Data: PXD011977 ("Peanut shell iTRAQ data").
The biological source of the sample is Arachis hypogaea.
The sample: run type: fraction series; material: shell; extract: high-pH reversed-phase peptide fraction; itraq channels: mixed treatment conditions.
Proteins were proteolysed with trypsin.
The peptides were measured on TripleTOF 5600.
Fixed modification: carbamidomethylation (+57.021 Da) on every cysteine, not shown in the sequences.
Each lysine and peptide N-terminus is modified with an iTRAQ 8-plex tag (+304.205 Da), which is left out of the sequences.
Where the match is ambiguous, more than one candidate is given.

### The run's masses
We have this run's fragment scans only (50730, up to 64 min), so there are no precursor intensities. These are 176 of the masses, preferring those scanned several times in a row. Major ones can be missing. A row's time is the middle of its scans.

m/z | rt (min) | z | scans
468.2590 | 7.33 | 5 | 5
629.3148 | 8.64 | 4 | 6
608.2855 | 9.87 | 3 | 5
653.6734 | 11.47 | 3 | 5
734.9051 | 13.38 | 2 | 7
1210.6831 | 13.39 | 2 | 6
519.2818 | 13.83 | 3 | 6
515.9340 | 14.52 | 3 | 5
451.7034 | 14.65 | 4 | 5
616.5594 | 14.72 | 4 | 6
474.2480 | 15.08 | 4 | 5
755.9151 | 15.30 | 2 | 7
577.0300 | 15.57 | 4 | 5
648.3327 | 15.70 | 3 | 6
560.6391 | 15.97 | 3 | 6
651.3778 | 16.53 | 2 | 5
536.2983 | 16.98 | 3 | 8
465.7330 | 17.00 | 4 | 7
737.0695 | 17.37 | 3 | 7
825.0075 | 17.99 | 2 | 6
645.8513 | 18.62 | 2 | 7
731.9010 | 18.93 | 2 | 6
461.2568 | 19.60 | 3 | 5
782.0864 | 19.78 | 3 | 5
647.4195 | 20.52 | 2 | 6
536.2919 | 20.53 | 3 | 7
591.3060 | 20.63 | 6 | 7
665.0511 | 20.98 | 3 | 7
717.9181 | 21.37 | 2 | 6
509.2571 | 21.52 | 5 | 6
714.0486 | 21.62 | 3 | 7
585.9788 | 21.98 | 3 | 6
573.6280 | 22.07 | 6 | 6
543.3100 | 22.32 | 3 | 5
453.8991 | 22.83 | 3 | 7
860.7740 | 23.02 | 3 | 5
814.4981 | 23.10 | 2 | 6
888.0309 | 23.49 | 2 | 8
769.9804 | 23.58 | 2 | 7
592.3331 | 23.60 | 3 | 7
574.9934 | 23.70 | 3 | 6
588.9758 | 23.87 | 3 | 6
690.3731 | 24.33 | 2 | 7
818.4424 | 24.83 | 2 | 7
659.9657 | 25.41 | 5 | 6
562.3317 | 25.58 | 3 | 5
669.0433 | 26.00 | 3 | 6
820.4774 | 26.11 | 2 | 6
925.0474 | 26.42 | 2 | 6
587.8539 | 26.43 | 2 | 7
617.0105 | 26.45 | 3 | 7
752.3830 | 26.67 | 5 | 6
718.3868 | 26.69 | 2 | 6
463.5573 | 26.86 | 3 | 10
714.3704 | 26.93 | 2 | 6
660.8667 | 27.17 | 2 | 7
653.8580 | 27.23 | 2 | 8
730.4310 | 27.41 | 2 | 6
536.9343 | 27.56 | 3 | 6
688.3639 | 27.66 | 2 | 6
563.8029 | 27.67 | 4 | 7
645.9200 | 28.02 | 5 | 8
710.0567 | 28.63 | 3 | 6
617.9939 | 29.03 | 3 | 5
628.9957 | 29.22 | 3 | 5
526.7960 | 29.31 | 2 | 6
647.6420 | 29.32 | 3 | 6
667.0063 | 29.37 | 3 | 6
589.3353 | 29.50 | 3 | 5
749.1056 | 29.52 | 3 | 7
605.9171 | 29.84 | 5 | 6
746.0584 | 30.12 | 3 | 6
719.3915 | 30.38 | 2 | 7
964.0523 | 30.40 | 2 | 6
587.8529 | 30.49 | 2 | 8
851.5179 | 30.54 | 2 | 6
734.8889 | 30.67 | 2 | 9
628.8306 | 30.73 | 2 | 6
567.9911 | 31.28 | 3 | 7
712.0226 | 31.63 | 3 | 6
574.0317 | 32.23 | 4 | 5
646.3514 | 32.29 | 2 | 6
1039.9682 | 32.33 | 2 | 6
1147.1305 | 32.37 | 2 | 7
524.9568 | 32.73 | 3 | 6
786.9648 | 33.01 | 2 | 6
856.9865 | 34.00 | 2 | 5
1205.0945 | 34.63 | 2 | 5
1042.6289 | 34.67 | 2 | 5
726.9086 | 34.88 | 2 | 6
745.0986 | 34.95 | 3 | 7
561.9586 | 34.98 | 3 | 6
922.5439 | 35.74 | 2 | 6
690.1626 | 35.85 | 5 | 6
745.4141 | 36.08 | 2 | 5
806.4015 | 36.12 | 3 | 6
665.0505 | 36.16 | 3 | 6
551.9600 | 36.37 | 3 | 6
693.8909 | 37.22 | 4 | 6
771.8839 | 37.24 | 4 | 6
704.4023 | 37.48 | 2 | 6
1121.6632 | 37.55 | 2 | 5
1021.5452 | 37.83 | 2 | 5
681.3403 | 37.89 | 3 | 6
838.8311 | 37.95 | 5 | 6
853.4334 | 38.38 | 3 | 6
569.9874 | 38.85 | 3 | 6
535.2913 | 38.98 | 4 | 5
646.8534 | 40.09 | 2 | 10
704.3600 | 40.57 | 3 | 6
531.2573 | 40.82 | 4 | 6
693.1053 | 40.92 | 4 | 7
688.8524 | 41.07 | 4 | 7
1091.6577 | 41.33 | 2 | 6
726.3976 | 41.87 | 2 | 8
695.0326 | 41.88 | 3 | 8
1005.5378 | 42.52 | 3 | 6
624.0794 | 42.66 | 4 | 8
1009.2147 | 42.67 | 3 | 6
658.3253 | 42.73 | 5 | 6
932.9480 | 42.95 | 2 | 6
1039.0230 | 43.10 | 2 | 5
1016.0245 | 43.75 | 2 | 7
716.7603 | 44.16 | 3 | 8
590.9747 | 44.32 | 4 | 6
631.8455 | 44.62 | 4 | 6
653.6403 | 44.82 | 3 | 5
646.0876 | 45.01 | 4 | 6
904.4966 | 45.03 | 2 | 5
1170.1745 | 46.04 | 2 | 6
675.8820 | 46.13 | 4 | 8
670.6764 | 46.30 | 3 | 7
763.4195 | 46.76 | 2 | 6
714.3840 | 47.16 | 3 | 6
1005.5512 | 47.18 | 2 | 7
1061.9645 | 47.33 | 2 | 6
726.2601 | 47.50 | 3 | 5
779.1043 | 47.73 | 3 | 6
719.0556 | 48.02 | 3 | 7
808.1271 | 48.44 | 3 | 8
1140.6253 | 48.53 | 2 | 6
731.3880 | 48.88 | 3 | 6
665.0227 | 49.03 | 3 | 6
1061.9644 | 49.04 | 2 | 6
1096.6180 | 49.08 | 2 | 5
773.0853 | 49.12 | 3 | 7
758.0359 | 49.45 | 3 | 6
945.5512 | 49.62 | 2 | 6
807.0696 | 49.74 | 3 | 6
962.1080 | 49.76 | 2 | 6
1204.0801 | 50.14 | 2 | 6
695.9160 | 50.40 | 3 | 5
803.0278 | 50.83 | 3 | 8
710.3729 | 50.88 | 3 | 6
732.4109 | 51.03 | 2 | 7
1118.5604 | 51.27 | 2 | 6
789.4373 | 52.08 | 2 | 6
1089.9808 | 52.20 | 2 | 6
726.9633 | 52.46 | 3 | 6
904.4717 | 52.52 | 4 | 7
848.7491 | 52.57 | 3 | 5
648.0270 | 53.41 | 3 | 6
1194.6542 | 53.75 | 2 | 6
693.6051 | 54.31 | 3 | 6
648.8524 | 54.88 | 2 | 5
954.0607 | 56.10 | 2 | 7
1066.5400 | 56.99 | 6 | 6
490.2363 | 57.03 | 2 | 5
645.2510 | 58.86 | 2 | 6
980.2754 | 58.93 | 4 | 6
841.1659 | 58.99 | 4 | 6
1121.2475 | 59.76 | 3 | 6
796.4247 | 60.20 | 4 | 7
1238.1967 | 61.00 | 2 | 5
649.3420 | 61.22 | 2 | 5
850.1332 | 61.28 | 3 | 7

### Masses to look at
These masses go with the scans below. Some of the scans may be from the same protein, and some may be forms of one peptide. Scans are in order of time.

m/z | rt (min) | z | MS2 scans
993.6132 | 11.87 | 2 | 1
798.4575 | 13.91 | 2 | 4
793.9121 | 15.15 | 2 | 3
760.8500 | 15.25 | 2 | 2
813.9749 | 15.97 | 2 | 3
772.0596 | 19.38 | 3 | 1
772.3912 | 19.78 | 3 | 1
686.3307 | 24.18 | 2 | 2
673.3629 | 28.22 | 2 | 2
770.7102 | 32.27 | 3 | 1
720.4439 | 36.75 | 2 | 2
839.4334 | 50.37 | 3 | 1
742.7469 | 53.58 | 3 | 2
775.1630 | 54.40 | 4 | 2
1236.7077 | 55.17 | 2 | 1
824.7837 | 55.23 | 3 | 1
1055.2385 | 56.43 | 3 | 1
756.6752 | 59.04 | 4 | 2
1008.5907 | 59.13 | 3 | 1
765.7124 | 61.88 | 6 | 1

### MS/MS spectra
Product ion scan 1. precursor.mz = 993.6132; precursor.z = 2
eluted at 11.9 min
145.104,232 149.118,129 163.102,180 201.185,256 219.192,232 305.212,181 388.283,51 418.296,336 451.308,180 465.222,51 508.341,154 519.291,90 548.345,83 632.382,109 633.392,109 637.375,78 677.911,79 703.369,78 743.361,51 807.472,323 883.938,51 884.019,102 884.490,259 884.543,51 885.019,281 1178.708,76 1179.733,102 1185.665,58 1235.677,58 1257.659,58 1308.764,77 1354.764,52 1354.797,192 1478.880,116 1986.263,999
First choice: IVDKDEGLGK
Match confidence: 0.95
Assigned peaks: 508.34 is y2 | 807.47 is y5 | 1354.80 is y7 | 677.91 is y7++ | 418.30 is b1 | 632.38 is b3 | 1179.73 is b5 | 1308.76 is b6 | 1478.88 is b8 | 305.21 is intact tag

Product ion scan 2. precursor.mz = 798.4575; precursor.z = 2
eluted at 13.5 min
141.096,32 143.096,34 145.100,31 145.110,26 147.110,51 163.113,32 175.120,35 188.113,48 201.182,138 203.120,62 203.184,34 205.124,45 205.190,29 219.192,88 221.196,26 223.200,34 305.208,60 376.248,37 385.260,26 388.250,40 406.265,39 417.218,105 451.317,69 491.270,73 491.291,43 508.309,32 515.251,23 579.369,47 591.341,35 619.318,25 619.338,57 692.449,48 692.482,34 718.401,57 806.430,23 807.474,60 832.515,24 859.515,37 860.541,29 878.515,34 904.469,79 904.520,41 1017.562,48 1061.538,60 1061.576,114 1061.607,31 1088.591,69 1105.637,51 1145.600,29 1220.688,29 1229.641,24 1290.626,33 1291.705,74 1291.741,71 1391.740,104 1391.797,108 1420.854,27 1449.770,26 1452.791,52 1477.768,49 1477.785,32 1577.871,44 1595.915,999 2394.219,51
First choice: ADQVADIAGK
Match confidence: 0.99
Assigned peaks: 451.32 is y1 | 579.37 is y3 | 692.45 is y4 | 807.47 is y5 | 878.52 is y6 | 1105.64 is y8 | 1220.69 is y9 | 376.25 is b1 | 491.27 is b2 | 619.34 is b3 | 718.40 is b4 | 904.47 is b6 | 1017.56 is b7 | 1088.59 is b8 | 1145.60 is b9 | 591.34 is a3 | 1595.92 is p | 305.21 is intact tag

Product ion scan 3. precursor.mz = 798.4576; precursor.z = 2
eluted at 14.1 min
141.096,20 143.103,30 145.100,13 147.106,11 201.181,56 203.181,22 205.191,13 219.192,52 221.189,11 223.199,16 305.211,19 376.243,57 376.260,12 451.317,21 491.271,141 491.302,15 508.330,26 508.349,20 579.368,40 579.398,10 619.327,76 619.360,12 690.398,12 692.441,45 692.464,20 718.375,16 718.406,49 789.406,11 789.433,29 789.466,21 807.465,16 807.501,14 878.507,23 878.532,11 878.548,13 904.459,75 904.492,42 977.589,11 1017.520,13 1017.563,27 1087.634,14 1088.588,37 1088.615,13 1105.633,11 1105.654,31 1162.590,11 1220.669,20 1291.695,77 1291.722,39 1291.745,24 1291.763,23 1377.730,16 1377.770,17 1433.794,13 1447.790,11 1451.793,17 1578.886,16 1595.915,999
Same precursor as scan 2. Recurring here: that scan's b7, b8, y1, y3, y4, y6, y8 and y9.
First choice: ADQVADIAGK
Match confidence: 0.99
Assigned peaks: 451.32 is y1 | 508.35 is y2 | 579.37 is y3 | 692.46 is y4 | 807.50 is y5 | 878.53 is y6 | 977.59 is y7 | 1105.65 is y8 | 1220.67 is y9 | 376.24 is b1 | 491.27 is b2 | 619.33 is b3 | 718.41 is b4 | 789.43 is b5 | 904.46 is b6 | 1017.56 is b7 | 1088.59 is b8 | 1087.63 is y8-H2O | 1088.62 is y8-NH3 | 789.47 is p-H2O++ | 1595.92 is p | 305.21 is intact tag

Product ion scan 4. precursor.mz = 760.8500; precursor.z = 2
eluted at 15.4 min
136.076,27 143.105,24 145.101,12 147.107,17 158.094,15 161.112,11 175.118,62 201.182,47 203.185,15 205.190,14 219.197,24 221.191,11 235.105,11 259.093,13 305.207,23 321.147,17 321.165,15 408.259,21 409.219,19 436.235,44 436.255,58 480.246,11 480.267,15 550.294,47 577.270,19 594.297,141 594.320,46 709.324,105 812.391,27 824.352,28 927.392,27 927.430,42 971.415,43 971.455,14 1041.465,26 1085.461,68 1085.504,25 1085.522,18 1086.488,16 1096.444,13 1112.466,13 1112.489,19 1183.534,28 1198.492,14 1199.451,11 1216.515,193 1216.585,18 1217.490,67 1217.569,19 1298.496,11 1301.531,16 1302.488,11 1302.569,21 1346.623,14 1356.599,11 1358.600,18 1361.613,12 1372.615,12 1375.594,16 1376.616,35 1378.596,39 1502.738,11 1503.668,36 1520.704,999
First choice: MNFDDNAAYR
Match confidence: 0.99
Assigned peaks: 175.12 is y1 | 409.22 is y3 | 594.30 is y5 | 709.32 is y6 | 824.35 is y7 | 971.42 is y8 | 1085.46 is y9 | 436.26 is b1 | 550.29 is b2 | 812.39 is b4 | 1041.47 is b6 | 1112.49 is b7 | 1183.53 is b8 | 158.09 is y1-NH3 | 577.27 is y5-NH3 | 408.26 is a1 | 1520.70 is p | 136.08 is imm(Y)

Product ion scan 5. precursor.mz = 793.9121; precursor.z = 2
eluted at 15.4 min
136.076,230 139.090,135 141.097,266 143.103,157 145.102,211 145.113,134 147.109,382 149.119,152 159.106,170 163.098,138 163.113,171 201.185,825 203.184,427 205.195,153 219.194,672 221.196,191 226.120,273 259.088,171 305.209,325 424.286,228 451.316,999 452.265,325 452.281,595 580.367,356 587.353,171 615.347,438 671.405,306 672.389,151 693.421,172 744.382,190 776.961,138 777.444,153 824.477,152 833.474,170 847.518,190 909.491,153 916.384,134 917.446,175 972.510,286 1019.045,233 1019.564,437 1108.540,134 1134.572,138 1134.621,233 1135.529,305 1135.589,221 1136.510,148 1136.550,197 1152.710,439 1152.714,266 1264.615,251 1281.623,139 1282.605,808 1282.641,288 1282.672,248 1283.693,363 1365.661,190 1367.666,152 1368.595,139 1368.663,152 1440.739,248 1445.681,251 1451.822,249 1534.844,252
First choice: FYEGDGYK
Match confidence: 0.90
Assigned peaks: 451.32 is y1 | 671.41 is y3 | 972.51 is y6 | 452.28 is b1 | 615.35 is b2 | 744.38 is b3 | 1136.51 is b7 | 424.29 is a1 | 587.35 is a2 | 136.08 is imm(Y)

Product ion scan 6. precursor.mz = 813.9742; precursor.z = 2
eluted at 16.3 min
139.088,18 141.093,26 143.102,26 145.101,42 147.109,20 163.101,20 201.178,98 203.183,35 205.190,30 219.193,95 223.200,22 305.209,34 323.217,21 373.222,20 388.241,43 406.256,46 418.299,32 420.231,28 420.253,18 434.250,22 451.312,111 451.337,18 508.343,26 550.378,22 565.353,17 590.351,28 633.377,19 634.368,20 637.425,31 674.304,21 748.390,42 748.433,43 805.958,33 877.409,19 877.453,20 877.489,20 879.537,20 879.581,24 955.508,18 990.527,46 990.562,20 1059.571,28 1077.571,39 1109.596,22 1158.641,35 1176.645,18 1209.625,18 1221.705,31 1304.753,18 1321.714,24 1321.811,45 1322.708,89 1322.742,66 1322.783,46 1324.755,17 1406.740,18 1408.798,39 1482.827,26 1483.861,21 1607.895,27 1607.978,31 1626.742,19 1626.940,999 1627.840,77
First choice: TLNDELSVK
Match confidence: 0.99
Assigned peaks: 451.31 is y1 | 550.38 is y2 | 637.43 is y3 | 879.54 is y5 | 1221.71 is y8 | 406.26 is b1 | 633.38 is b3 | 877.45 is b5 | 990.53 is b6 | 1077.57 is b7 | 1176.65 is b8 | 1059.57 is b7-H2O | 1158.64 is b8-H2O | 1626.94 is p | 305.21 is intact tag

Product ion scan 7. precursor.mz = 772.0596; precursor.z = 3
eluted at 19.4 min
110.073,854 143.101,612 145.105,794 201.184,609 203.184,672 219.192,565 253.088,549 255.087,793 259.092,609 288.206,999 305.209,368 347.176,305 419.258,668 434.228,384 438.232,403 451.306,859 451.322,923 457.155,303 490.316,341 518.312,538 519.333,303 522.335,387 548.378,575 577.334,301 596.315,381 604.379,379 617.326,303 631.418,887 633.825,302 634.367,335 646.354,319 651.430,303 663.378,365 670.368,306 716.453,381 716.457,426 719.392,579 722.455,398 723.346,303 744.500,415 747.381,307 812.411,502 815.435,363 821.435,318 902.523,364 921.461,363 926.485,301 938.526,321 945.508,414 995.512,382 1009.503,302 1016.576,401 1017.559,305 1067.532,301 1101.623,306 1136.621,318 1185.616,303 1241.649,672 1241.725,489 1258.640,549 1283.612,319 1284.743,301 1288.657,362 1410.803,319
First choice: NDVVVAGGMESMSNAPK
Match confidence: 0.90
Assigned peaks: 451.32 is y1 | 548.38 is y2 | 419.26 is b1 | 902.52 is b6 | 1016.58 is b8 | 1258.64 is b10-H2O

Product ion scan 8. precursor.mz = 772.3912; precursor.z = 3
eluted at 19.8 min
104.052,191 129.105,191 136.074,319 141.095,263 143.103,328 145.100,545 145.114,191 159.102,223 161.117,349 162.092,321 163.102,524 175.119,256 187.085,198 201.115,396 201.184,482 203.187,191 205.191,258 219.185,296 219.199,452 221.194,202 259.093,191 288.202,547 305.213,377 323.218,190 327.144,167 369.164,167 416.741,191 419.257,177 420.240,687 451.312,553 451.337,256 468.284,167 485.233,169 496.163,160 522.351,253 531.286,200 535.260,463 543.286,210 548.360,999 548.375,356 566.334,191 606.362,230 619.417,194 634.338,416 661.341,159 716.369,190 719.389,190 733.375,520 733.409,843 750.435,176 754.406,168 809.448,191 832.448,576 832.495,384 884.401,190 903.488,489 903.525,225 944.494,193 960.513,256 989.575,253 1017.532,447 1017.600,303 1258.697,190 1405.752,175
Compared with scan 7, this peptide measures about 0.99 Da heavier. The peaks in common include scan 7's y1 and y2. Moved by the same mass: scan 7's b6 to 903.53.
First choice: N[+0.9840]DVVVAGGMESMSNAPK
Match confidence: 0.98
Assigned peaks: 451.31 is y1 | 548.38 is y2 | 619.42 is y3 | 420.24 is b1 | 535.26 is b2 | 634.34 is b3 | 733.41 is b4 | 903.53 is b6 | 960.51 is b7 | 1017.53 is b8 | 716.37 is b4-NH3 | 104.05 is imm(M) | 305.21 is intact tag

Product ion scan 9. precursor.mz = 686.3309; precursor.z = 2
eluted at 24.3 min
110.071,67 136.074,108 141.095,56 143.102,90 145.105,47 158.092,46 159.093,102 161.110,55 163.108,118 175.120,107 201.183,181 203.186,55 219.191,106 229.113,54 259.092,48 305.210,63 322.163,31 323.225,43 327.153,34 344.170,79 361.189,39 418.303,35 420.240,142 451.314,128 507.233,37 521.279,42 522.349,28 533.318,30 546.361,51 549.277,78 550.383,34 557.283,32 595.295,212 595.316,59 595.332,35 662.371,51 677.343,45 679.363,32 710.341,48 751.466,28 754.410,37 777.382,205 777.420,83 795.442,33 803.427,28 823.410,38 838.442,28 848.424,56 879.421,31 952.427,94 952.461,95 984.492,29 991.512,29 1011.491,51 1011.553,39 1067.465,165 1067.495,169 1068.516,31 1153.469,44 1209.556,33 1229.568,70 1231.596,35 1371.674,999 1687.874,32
First choice: DEIDAYWR
Match confidence: 0.99
Assigned peaks: 175.12 is y1 | 595.30 is y4 | 823.41 is y6 | 952.46 is y7 | 420.24 is b1 | 549.28 is b2 | 662.37 is b3 | 777.38 is b4 | 848.42 is b5 | 1011.49 is b6 | 158.09 is y1-NH3 | 344.17 is y2-NH3 | 507.23 is y3-NH3 | 521.28 is a2 | 677.34 is p-H2O++ | 136.07 is imm(Y) | 159.09 is imm(W)

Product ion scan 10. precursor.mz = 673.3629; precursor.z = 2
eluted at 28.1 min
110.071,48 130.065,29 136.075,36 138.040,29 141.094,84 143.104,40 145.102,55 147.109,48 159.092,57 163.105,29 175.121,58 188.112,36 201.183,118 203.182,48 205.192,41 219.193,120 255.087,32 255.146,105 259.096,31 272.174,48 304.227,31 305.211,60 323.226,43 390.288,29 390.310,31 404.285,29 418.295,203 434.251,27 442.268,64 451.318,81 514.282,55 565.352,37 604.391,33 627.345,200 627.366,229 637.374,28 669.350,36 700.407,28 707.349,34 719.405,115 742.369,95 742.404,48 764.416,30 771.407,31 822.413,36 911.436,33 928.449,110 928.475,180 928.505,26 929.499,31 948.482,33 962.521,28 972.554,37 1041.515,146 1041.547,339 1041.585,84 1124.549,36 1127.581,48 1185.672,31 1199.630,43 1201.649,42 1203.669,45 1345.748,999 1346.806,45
First choice: LWDLGGQPR
Match confidence: 0.99
Assigned peaks: 175.12 is y1 | 272.17 is y2 | 514.28 is y5 | 627.37 is y6 | 742.40 is y7 | 928.48 is y8 | 418.30 is b1 | 604.39 is b2 | 719.41 is b3 | 255.15 is y2-NH3 | 911.44 is y8-NH3 | 390.31 is a1 | 159.09 is imm(W)

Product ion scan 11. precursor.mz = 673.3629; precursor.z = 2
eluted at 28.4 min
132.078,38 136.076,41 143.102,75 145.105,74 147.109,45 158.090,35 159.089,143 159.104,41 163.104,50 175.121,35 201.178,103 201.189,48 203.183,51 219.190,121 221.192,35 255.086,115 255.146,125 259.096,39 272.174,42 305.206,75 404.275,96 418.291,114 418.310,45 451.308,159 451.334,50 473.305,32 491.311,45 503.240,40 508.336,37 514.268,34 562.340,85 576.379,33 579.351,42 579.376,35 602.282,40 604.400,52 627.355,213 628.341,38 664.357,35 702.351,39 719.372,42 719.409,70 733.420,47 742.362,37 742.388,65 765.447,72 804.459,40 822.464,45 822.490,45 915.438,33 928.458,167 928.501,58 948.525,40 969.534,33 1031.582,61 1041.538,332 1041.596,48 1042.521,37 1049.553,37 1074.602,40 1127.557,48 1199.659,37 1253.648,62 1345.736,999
The same precursor as scan 10 and at about the same time. Recurring here: scan 10's b1, b3, y1, y2, y6, y7 and y8.
First choice: LWDLGGQPR
Match confidence: 0.99
Assigned peaks: 175.12 is y1 | 272.17 is y2 | 514.27 is y5 | 627.36 is y6 | 742.39 is y7 | 928.46 is y8 | 418.29 is b1 | 719.41 is b3 | 1074.60 is b7 | 158.09 is y1-NH3 | 255.15 is y2-NH3 | 928.50 is b6-H2O | 576.38 is a2 | 159.09 is imm(W)

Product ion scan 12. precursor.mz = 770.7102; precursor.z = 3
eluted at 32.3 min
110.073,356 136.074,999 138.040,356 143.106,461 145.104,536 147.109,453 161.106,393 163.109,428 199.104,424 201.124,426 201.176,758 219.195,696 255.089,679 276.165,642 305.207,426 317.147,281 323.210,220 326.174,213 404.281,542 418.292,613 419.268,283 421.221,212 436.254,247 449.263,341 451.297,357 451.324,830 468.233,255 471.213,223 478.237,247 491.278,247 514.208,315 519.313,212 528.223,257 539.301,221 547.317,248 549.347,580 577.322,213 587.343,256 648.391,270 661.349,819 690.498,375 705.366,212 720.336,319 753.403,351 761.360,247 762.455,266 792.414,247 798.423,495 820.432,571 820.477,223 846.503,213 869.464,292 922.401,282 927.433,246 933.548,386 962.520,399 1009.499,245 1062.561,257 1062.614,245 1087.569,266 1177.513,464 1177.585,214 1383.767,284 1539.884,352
First choice: LMVGDLEAPASSDELSDTR
Match confidence: 0.85
Other possibilities: something else, 0.15
Assigned peaks: 276.17 is y2 | 720.34 is y6 | 922.40 is y8 | 1177.51 is y11 | 418.29 is b1 | 549.35 is b2 | 648.39 is b3 | 820.43 is b5 | 933.55 is b6 | 1062.56 is b7 | 305.21 is intact tag

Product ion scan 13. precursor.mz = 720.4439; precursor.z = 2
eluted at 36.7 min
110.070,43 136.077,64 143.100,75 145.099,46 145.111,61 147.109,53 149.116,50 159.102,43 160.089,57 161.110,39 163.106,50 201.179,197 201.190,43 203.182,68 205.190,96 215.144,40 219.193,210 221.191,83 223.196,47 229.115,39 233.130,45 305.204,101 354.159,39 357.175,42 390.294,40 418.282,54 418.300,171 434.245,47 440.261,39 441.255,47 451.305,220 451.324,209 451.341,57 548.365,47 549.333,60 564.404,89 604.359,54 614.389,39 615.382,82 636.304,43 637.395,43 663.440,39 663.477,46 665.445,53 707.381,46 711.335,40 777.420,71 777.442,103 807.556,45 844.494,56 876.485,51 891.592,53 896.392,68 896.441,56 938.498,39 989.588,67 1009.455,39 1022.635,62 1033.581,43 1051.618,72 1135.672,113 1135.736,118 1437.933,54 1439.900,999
First choice: LMLDVLK
Match confidence: 0.50
Other possibilities: something else, 0.50
Assigned peaks: 451.32 is y1 | 564.40 is y2 | 663.48 is y3 | 891.59 is y5 | 1022.64 is y6 | 418.30 is b1 | 549.33 is b2 | 777.44 is b4 | 989.59 is b6

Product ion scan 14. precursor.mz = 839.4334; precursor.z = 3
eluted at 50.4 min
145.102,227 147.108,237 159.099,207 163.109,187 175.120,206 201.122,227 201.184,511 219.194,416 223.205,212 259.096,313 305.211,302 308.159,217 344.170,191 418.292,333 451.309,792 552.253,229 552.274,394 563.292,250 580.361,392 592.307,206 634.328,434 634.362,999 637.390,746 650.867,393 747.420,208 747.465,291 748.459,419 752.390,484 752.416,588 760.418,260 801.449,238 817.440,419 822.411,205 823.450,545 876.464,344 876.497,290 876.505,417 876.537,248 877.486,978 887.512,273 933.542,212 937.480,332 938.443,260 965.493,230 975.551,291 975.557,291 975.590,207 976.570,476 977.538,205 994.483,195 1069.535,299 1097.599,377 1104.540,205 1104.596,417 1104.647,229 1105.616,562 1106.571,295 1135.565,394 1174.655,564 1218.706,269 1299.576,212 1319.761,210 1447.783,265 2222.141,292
First choice: LTDIEVELTEMNAN[+0.9840]GEK picked at isotope +1
Match confidence: 0.90
Assigned peaks: 580.36 is y2 | 637.39 is y3 | 752.42 is y4 | 823.45 is y5 | 937.48 is y6 | 418.29 is b1 | 634.36 is b3 | 747.47 is b4 | 876.50 is b5 | 975.56 is b6 | 1104.60 is b7 | 1447.78 is b10 | 305.21 is intact tag

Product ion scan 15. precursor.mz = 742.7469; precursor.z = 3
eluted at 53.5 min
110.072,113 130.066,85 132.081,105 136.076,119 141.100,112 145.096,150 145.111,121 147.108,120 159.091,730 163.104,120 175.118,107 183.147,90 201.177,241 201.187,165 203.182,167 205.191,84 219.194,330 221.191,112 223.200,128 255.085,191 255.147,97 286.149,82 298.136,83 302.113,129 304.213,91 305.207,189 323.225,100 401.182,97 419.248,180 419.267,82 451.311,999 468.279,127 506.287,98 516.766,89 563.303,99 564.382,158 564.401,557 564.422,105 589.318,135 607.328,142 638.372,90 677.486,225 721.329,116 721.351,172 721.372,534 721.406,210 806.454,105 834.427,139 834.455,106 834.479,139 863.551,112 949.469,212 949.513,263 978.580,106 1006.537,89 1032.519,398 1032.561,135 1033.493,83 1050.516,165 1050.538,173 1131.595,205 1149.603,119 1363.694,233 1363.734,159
First choice: NSTNIDTVVDWLIK
Match confidence: 0.99
Assigned peaks: 451.31 is y1 | 564.40 is y2 | 677.49 is y3 | 863.55 is y4 | 978.58 is y5 | 419.25 is b1 | 506.29 is b2 | 607.33 is b3 | 721.37 is b4 | 834.46 is b5 | 949.47 is b6 | 1050.54 is b7 | 1149.60 is b8 | 1363.69 is b10 | 589.32 is b3-H2O | 1032.52 is b7-H2O | 1033.49 is b7-NH3 | 1131.60 is b8-H2O | 302.11 is internal DW | 159.09 is imm(W)

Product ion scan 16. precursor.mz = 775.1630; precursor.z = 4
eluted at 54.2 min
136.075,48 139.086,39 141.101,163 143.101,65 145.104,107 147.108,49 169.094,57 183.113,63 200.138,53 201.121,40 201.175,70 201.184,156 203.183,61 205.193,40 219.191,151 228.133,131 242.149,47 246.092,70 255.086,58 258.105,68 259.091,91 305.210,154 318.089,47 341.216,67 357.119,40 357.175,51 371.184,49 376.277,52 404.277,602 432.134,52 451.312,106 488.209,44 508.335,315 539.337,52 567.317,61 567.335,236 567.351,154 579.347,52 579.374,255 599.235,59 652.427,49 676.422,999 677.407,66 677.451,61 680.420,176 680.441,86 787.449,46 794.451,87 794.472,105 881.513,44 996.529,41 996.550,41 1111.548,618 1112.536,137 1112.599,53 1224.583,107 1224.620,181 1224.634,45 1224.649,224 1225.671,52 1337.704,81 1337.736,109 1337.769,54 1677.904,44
First choice: VYLNSDDLLLNLQEMNLEPAGK
Match confidence: 0.99
Assigned peaks: 451.31 is y1 | 508.34 is y2 | 579.37 is y3 | 676.42 is y4 | 404.28 is b1 | 567.35 is b2 | 680.42 is b3 | 794.47 is b4 | 881.51 is b5 | 996.53 is b6 | 1111.55 is b7 | 1224.65 is b8 | 1337.74 is b9 | 1677.90 is b12 | 787.45 is y5-H2O | 376.28 is a1 | 539.34 is a2 | 652.43 is a3 | 141.10 is internal PA-CO | 169.09 is internal PA | 200.14 is internal LN-CO | 228.13 is internal LN | 242.15 is internal LQ | 258.11 is internal QE | 318.09 is internal SDD | 341.22 is internal LLN | 357.18 is internal NLE | 432.13 is internal NSDD | 136.08 is imm(Y) | 305.21 is intact tag

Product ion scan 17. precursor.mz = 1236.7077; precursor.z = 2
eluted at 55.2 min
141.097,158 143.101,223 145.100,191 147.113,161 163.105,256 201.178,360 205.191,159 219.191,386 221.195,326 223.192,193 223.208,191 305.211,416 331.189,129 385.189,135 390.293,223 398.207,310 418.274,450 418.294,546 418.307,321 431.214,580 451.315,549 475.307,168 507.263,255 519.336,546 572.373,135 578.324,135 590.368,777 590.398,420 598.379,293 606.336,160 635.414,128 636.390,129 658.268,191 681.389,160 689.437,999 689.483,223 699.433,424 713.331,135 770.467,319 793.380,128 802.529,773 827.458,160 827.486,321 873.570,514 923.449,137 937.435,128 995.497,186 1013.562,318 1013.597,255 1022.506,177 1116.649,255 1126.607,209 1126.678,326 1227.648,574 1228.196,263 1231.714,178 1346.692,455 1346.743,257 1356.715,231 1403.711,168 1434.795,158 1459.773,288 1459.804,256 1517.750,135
First choice: ITAVLANEDDIWGATFK
Match confidence: 0.99
Assigned peaks: 451.32 is y1 | 598.38 is y2 | 699.43 is y3 | 770.47 is y4 | 827.49 is y5 | 1013.56 is y6 | 1126.68 is y7 | 1356.72 is y9 | 418.29 is b1 | 519.34 is b2 | 590.37 is b3 | 689.44 is b4 | 802.53 is b5 | 873.57 is b6 | 1116.65 is b8 | 1346.69 is b10 | 1459.80 is b11 | 572.37 is b3-H2O | 390.29 is a1 | 1227.65 is p-H2O++ | 305.21 is intact tag

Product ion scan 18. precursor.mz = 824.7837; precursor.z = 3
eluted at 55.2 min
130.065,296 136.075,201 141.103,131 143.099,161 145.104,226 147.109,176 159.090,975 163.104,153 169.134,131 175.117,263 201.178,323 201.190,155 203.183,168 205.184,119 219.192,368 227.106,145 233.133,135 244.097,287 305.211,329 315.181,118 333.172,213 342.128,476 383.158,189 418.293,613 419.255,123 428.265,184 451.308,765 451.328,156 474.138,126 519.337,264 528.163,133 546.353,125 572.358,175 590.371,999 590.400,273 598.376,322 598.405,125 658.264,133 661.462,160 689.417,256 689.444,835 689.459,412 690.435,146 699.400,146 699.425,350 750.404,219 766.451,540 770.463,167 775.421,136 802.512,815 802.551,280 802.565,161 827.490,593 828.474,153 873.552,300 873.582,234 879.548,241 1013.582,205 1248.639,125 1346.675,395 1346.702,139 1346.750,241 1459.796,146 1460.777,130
The same neutral mass as scan 17, at another charge and at about the same time. Shared peaks include scan 17's b10, b11, y1, y2, y3, y4, y5 and y6.
First choice: ITAVLANEDDIWGATFK
Match confidence: 0.99
Assigned peaks: 451.31 is y1 | 598.38 is y2 | 699.43 is y3 | 770.46 is y4 | 827.49 is y5 | 1013.58 is y6 | 418.29 is b1 | 519.34 is b2 | 590.37 is b3 | 689.44 is b4 | 802.51 is b5 | 873.58 is b6 | 1346.70 is b10 | 1459.80 is b11 | 572.36 is b3-H2O | 159.09 is imm(W) | 305.21 is intact tag

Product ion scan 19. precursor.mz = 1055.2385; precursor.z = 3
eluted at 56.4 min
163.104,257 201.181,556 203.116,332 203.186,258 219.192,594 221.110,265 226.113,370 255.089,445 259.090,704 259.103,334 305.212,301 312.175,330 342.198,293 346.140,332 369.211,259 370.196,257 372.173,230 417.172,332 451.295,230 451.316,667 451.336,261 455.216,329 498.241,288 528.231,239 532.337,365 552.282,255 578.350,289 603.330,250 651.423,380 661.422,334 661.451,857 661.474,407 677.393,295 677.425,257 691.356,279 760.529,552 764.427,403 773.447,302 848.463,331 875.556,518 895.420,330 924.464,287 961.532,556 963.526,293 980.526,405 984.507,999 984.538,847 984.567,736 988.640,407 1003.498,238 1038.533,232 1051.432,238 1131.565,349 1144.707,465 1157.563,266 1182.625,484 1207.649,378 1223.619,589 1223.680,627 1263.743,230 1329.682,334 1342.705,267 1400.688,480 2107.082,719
First choice: SSVVSGYPTM[+15.9949]AMEEMVGVLDVPLK
Match confidence: 0.80
Other possibilities: SSVVSGYPTMAM[+15.9949]EEMVGVLDVPLK, 0.15
Assigned peaks, taking the likeliest candidate: 451.32 is y1 | 661.45 is y3 | 760.53 is y4 | 875.56 is y5 | 988.64 is y6 | 1144.71 is y8 | 578.35 is b3 | 677.43 is b4 | 984.54 is b7 | 1182.63 is b9 | 1329.68 is b10 | 1400.69 is b11

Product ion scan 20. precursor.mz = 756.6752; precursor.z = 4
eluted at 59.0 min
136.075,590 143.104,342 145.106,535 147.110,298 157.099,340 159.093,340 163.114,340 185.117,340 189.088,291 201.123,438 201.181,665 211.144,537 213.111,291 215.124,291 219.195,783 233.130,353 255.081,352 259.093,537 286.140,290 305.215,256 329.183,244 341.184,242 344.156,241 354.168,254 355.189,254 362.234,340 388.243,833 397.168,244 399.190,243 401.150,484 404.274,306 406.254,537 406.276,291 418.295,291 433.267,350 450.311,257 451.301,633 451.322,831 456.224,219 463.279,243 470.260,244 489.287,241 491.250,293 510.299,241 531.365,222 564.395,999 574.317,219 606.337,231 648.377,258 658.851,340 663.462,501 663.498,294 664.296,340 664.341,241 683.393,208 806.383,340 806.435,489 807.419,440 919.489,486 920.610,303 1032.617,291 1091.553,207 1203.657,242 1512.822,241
First choice: TPMGDLLGNLSSLSATQLGSIVIK
Match confidence: 0.90
Assigned peaks: 451.32 is y1 | 564.40 is y2 | 663.46 is y3 | 920.61 is y6 | 406.25 is b1 | 919.49 is b6 | 1203.66 is b9 | 305.22 is intact tag

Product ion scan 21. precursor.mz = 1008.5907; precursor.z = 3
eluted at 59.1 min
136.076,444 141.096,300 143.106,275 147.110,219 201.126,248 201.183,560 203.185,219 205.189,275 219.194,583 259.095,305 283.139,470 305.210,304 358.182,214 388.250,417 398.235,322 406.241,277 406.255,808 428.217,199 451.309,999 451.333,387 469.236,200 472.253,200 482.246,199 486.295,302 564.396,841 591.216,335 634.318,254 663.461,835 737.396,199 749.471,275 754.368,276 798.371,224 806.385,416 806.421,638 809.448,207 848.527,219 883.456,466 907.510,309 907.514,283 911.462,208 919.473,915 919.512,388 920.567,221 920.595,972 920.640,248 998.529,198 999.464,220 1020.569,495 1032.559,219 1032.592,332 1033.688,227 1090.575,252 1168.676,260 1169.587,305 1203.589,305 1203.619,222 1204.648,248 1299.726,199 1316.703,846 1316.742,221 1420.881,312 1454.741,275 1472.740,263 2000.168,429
Same neutral mass as scan 20, in a different charge state and at about the same time. Shared peaks include that scan's b1, b6, y2, y3 and y6.
First choice: TPMGDLLGNLSSLSATQLGSIVIK
Match confidence: 0.90
Assigned peaks: 451.31 is y1 | 564.40 is y2 | 663.46 is y3 | 920.60 is y6 | 1033.69 is y7 | 406.26 is b1 | 806.39 is b5 | 919.47 is b6 | 1032.56 is b7 | 1203.62 is b9 | 1316.70 is b10 | 1472.74 is b12-H2O | 398.24 is internal LLGN | 305.21 is intact tag

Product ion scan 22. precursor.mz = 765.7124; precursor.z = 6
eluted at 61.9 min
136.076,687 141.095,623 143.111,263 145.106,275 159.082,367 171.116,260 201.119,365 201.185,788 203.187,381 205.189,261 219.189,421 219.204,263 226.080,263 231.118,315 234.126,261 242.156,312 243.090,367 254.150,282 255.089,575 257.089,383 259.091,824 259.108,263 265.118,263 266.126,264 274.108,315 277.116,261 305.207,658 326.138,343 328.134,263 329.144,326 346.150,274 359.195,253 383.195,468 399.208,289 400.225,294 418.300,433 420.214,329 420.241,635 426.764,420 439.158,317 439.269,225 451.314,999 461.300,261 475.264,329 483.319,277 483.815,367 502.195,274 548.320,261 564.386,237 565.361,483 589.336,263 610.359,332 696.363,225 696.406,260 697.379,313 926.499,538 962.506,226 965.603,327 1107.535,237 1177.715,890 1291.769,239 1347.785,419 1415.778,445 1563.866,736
First choice: DKLPDIGSEYEGDADTVSDAVEFVLQNFTEMNK
Match confidence: 0.90
Assigned peaks: 451.31 is y1 | 565.36 is y2 | 696.41 is y3 | 926.50 is y5 | 420.24 is b1 | 483.32 is b3++ | 1177.72 is b5 | 1347.79 is b7 | 1563.87 is b9 | 1107.54 is b15++ | 383.20 is internal PDIG | 136.08 is imm(Y)

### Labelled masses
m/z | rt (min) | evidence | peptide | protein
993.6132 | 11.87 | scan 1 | IVDKDEGLGK | Uncharacterized protein (A0A445EKU2)
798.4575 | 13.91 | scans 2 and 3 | ADQVADIAGK | Succinate--CoA ligase [ADP-forming] subunit beta, mitochondrial (A0A445EGP6)
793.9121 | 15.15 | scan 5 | FYEGDGYK | V-type proton ATPase subunit a (A0A445A8H3)
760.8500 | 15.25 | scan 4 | MNFDDNAAYR | Succinate--CoA ligase [ADP-forming] subunit beta, mitochondrial (A0A445EGP6)
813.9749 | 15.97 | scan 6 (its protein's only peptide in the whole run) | TLNDELSVK | tRNA-binding domain-containing protein (A0A445B5W2) (rests on one peptide)
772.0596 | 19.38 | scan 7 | NDVVVAGGMESMSNAPK | Uncharacterized protein (A0A445EKU2)
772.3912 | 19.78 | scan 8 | N[+0.9840]DVVVAGGMESMSNAPK | Uncharacterized protein (A0A445EKU2)
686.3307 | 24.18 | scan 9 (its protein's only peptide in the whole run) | DEIDAYWR | Uncharacterized protein (A0A444YWT5) (rests on one peptide)
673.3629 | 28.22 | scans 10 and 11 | LWDLGGQPR | ADP-ribosylation factor-like protein 8A (A0A444ZAM2)
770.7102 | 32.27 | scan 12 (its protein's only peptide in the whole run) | LMVGDLEAPASSDELSDTR | 1,3-beta-glucan synthase (A0A445BDN6) (rests on one peptide)
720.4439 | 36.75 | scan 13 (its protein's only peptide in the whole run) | LMLDVLK (uncertain) | WPP domain-containing protein (A0A445AG80), if the peptide is right (rests on one peptide)
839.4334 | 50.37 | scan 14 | LTDIEVELTEMNAN[+0.9840]GEK picked at isotope +1 | V-type proton ATPase subunit a (A0A445A8H3)
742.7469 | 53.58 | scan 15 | NSTNIDTVVDWLIK | a variant or close relative of ADP-ribosylation factor-like protein 8A (A0A444ZAM2)
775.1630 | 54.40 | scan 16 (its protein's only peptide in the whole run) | VYLNSDDLLLNLQEMNLEPAGK | Prohibitin (A0A445A755) (rests on one peptide)
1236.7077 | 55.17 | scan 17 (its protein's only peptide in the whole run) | ITAVLANEDDIWGATFK | DUF3700 domain-containing protein (A0A445ELF9) (rests on one peptide)
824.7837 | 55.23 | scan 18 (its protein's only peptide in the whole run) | ITAVLANEDDIWGATFK | DUF3700 domain-containing protein (A0A445ELF9) (rests on one peptide)
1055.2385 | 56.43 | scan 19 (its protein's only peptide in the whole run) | SSVVSGYPTM[+15.9949]AMEEMVGVLDVPLK (site uncertain) | Amine oxidase (A0A445BZ60) (rests on one peptide)
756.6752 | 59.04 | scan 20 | TPMGDLLGNLSSLSATQLGSIVIK | Uncharacterized protein (A0A445EKU2)
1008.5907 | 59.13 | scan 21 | TPMGDLLGNLSSLSATQLGSIVIK | Uncharacterized protein (A0A445EKU2)
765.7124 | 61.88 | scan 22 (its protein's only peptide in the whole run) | DKLPDIGSEYEGDADTVSDAVEFVLQNFTEMNK | Vacuolar protein sorting-associated protein 35 (A0A444WUN3) (rests on one peptide)

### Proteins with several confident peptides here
- Scans 1, 7, 8, 20 and 21: 3 peptides of Uncharacterized protein (Ahy_A01g000656, A0A445EKU2). These scans cover residues 16-39, 111-127 and 218-227 of its 435 residues.
- Scans 2, 3 and 4: 2 peptides of Succinate--CoA ligase [ADP-forming] subunit beta, mitochondrial (Ahy_A02g009260, A0A445EGP6). These scans cover residues 101-110 and 251-260 of its 421 residues.
- Scans 5 and 14: 2 peptides of V-type proton ATPase subunit a (Ahy_B03g068060, A0A445A8H3). These scans cover residues 109-125 and 799-806 of its 820 residues.
- Scans 10, 11 and 15: 2 peptides of ADP-ribosylation factor-like protein 8A (Ahy_B05g079696, A0A444ZAM2) or of its close relatives.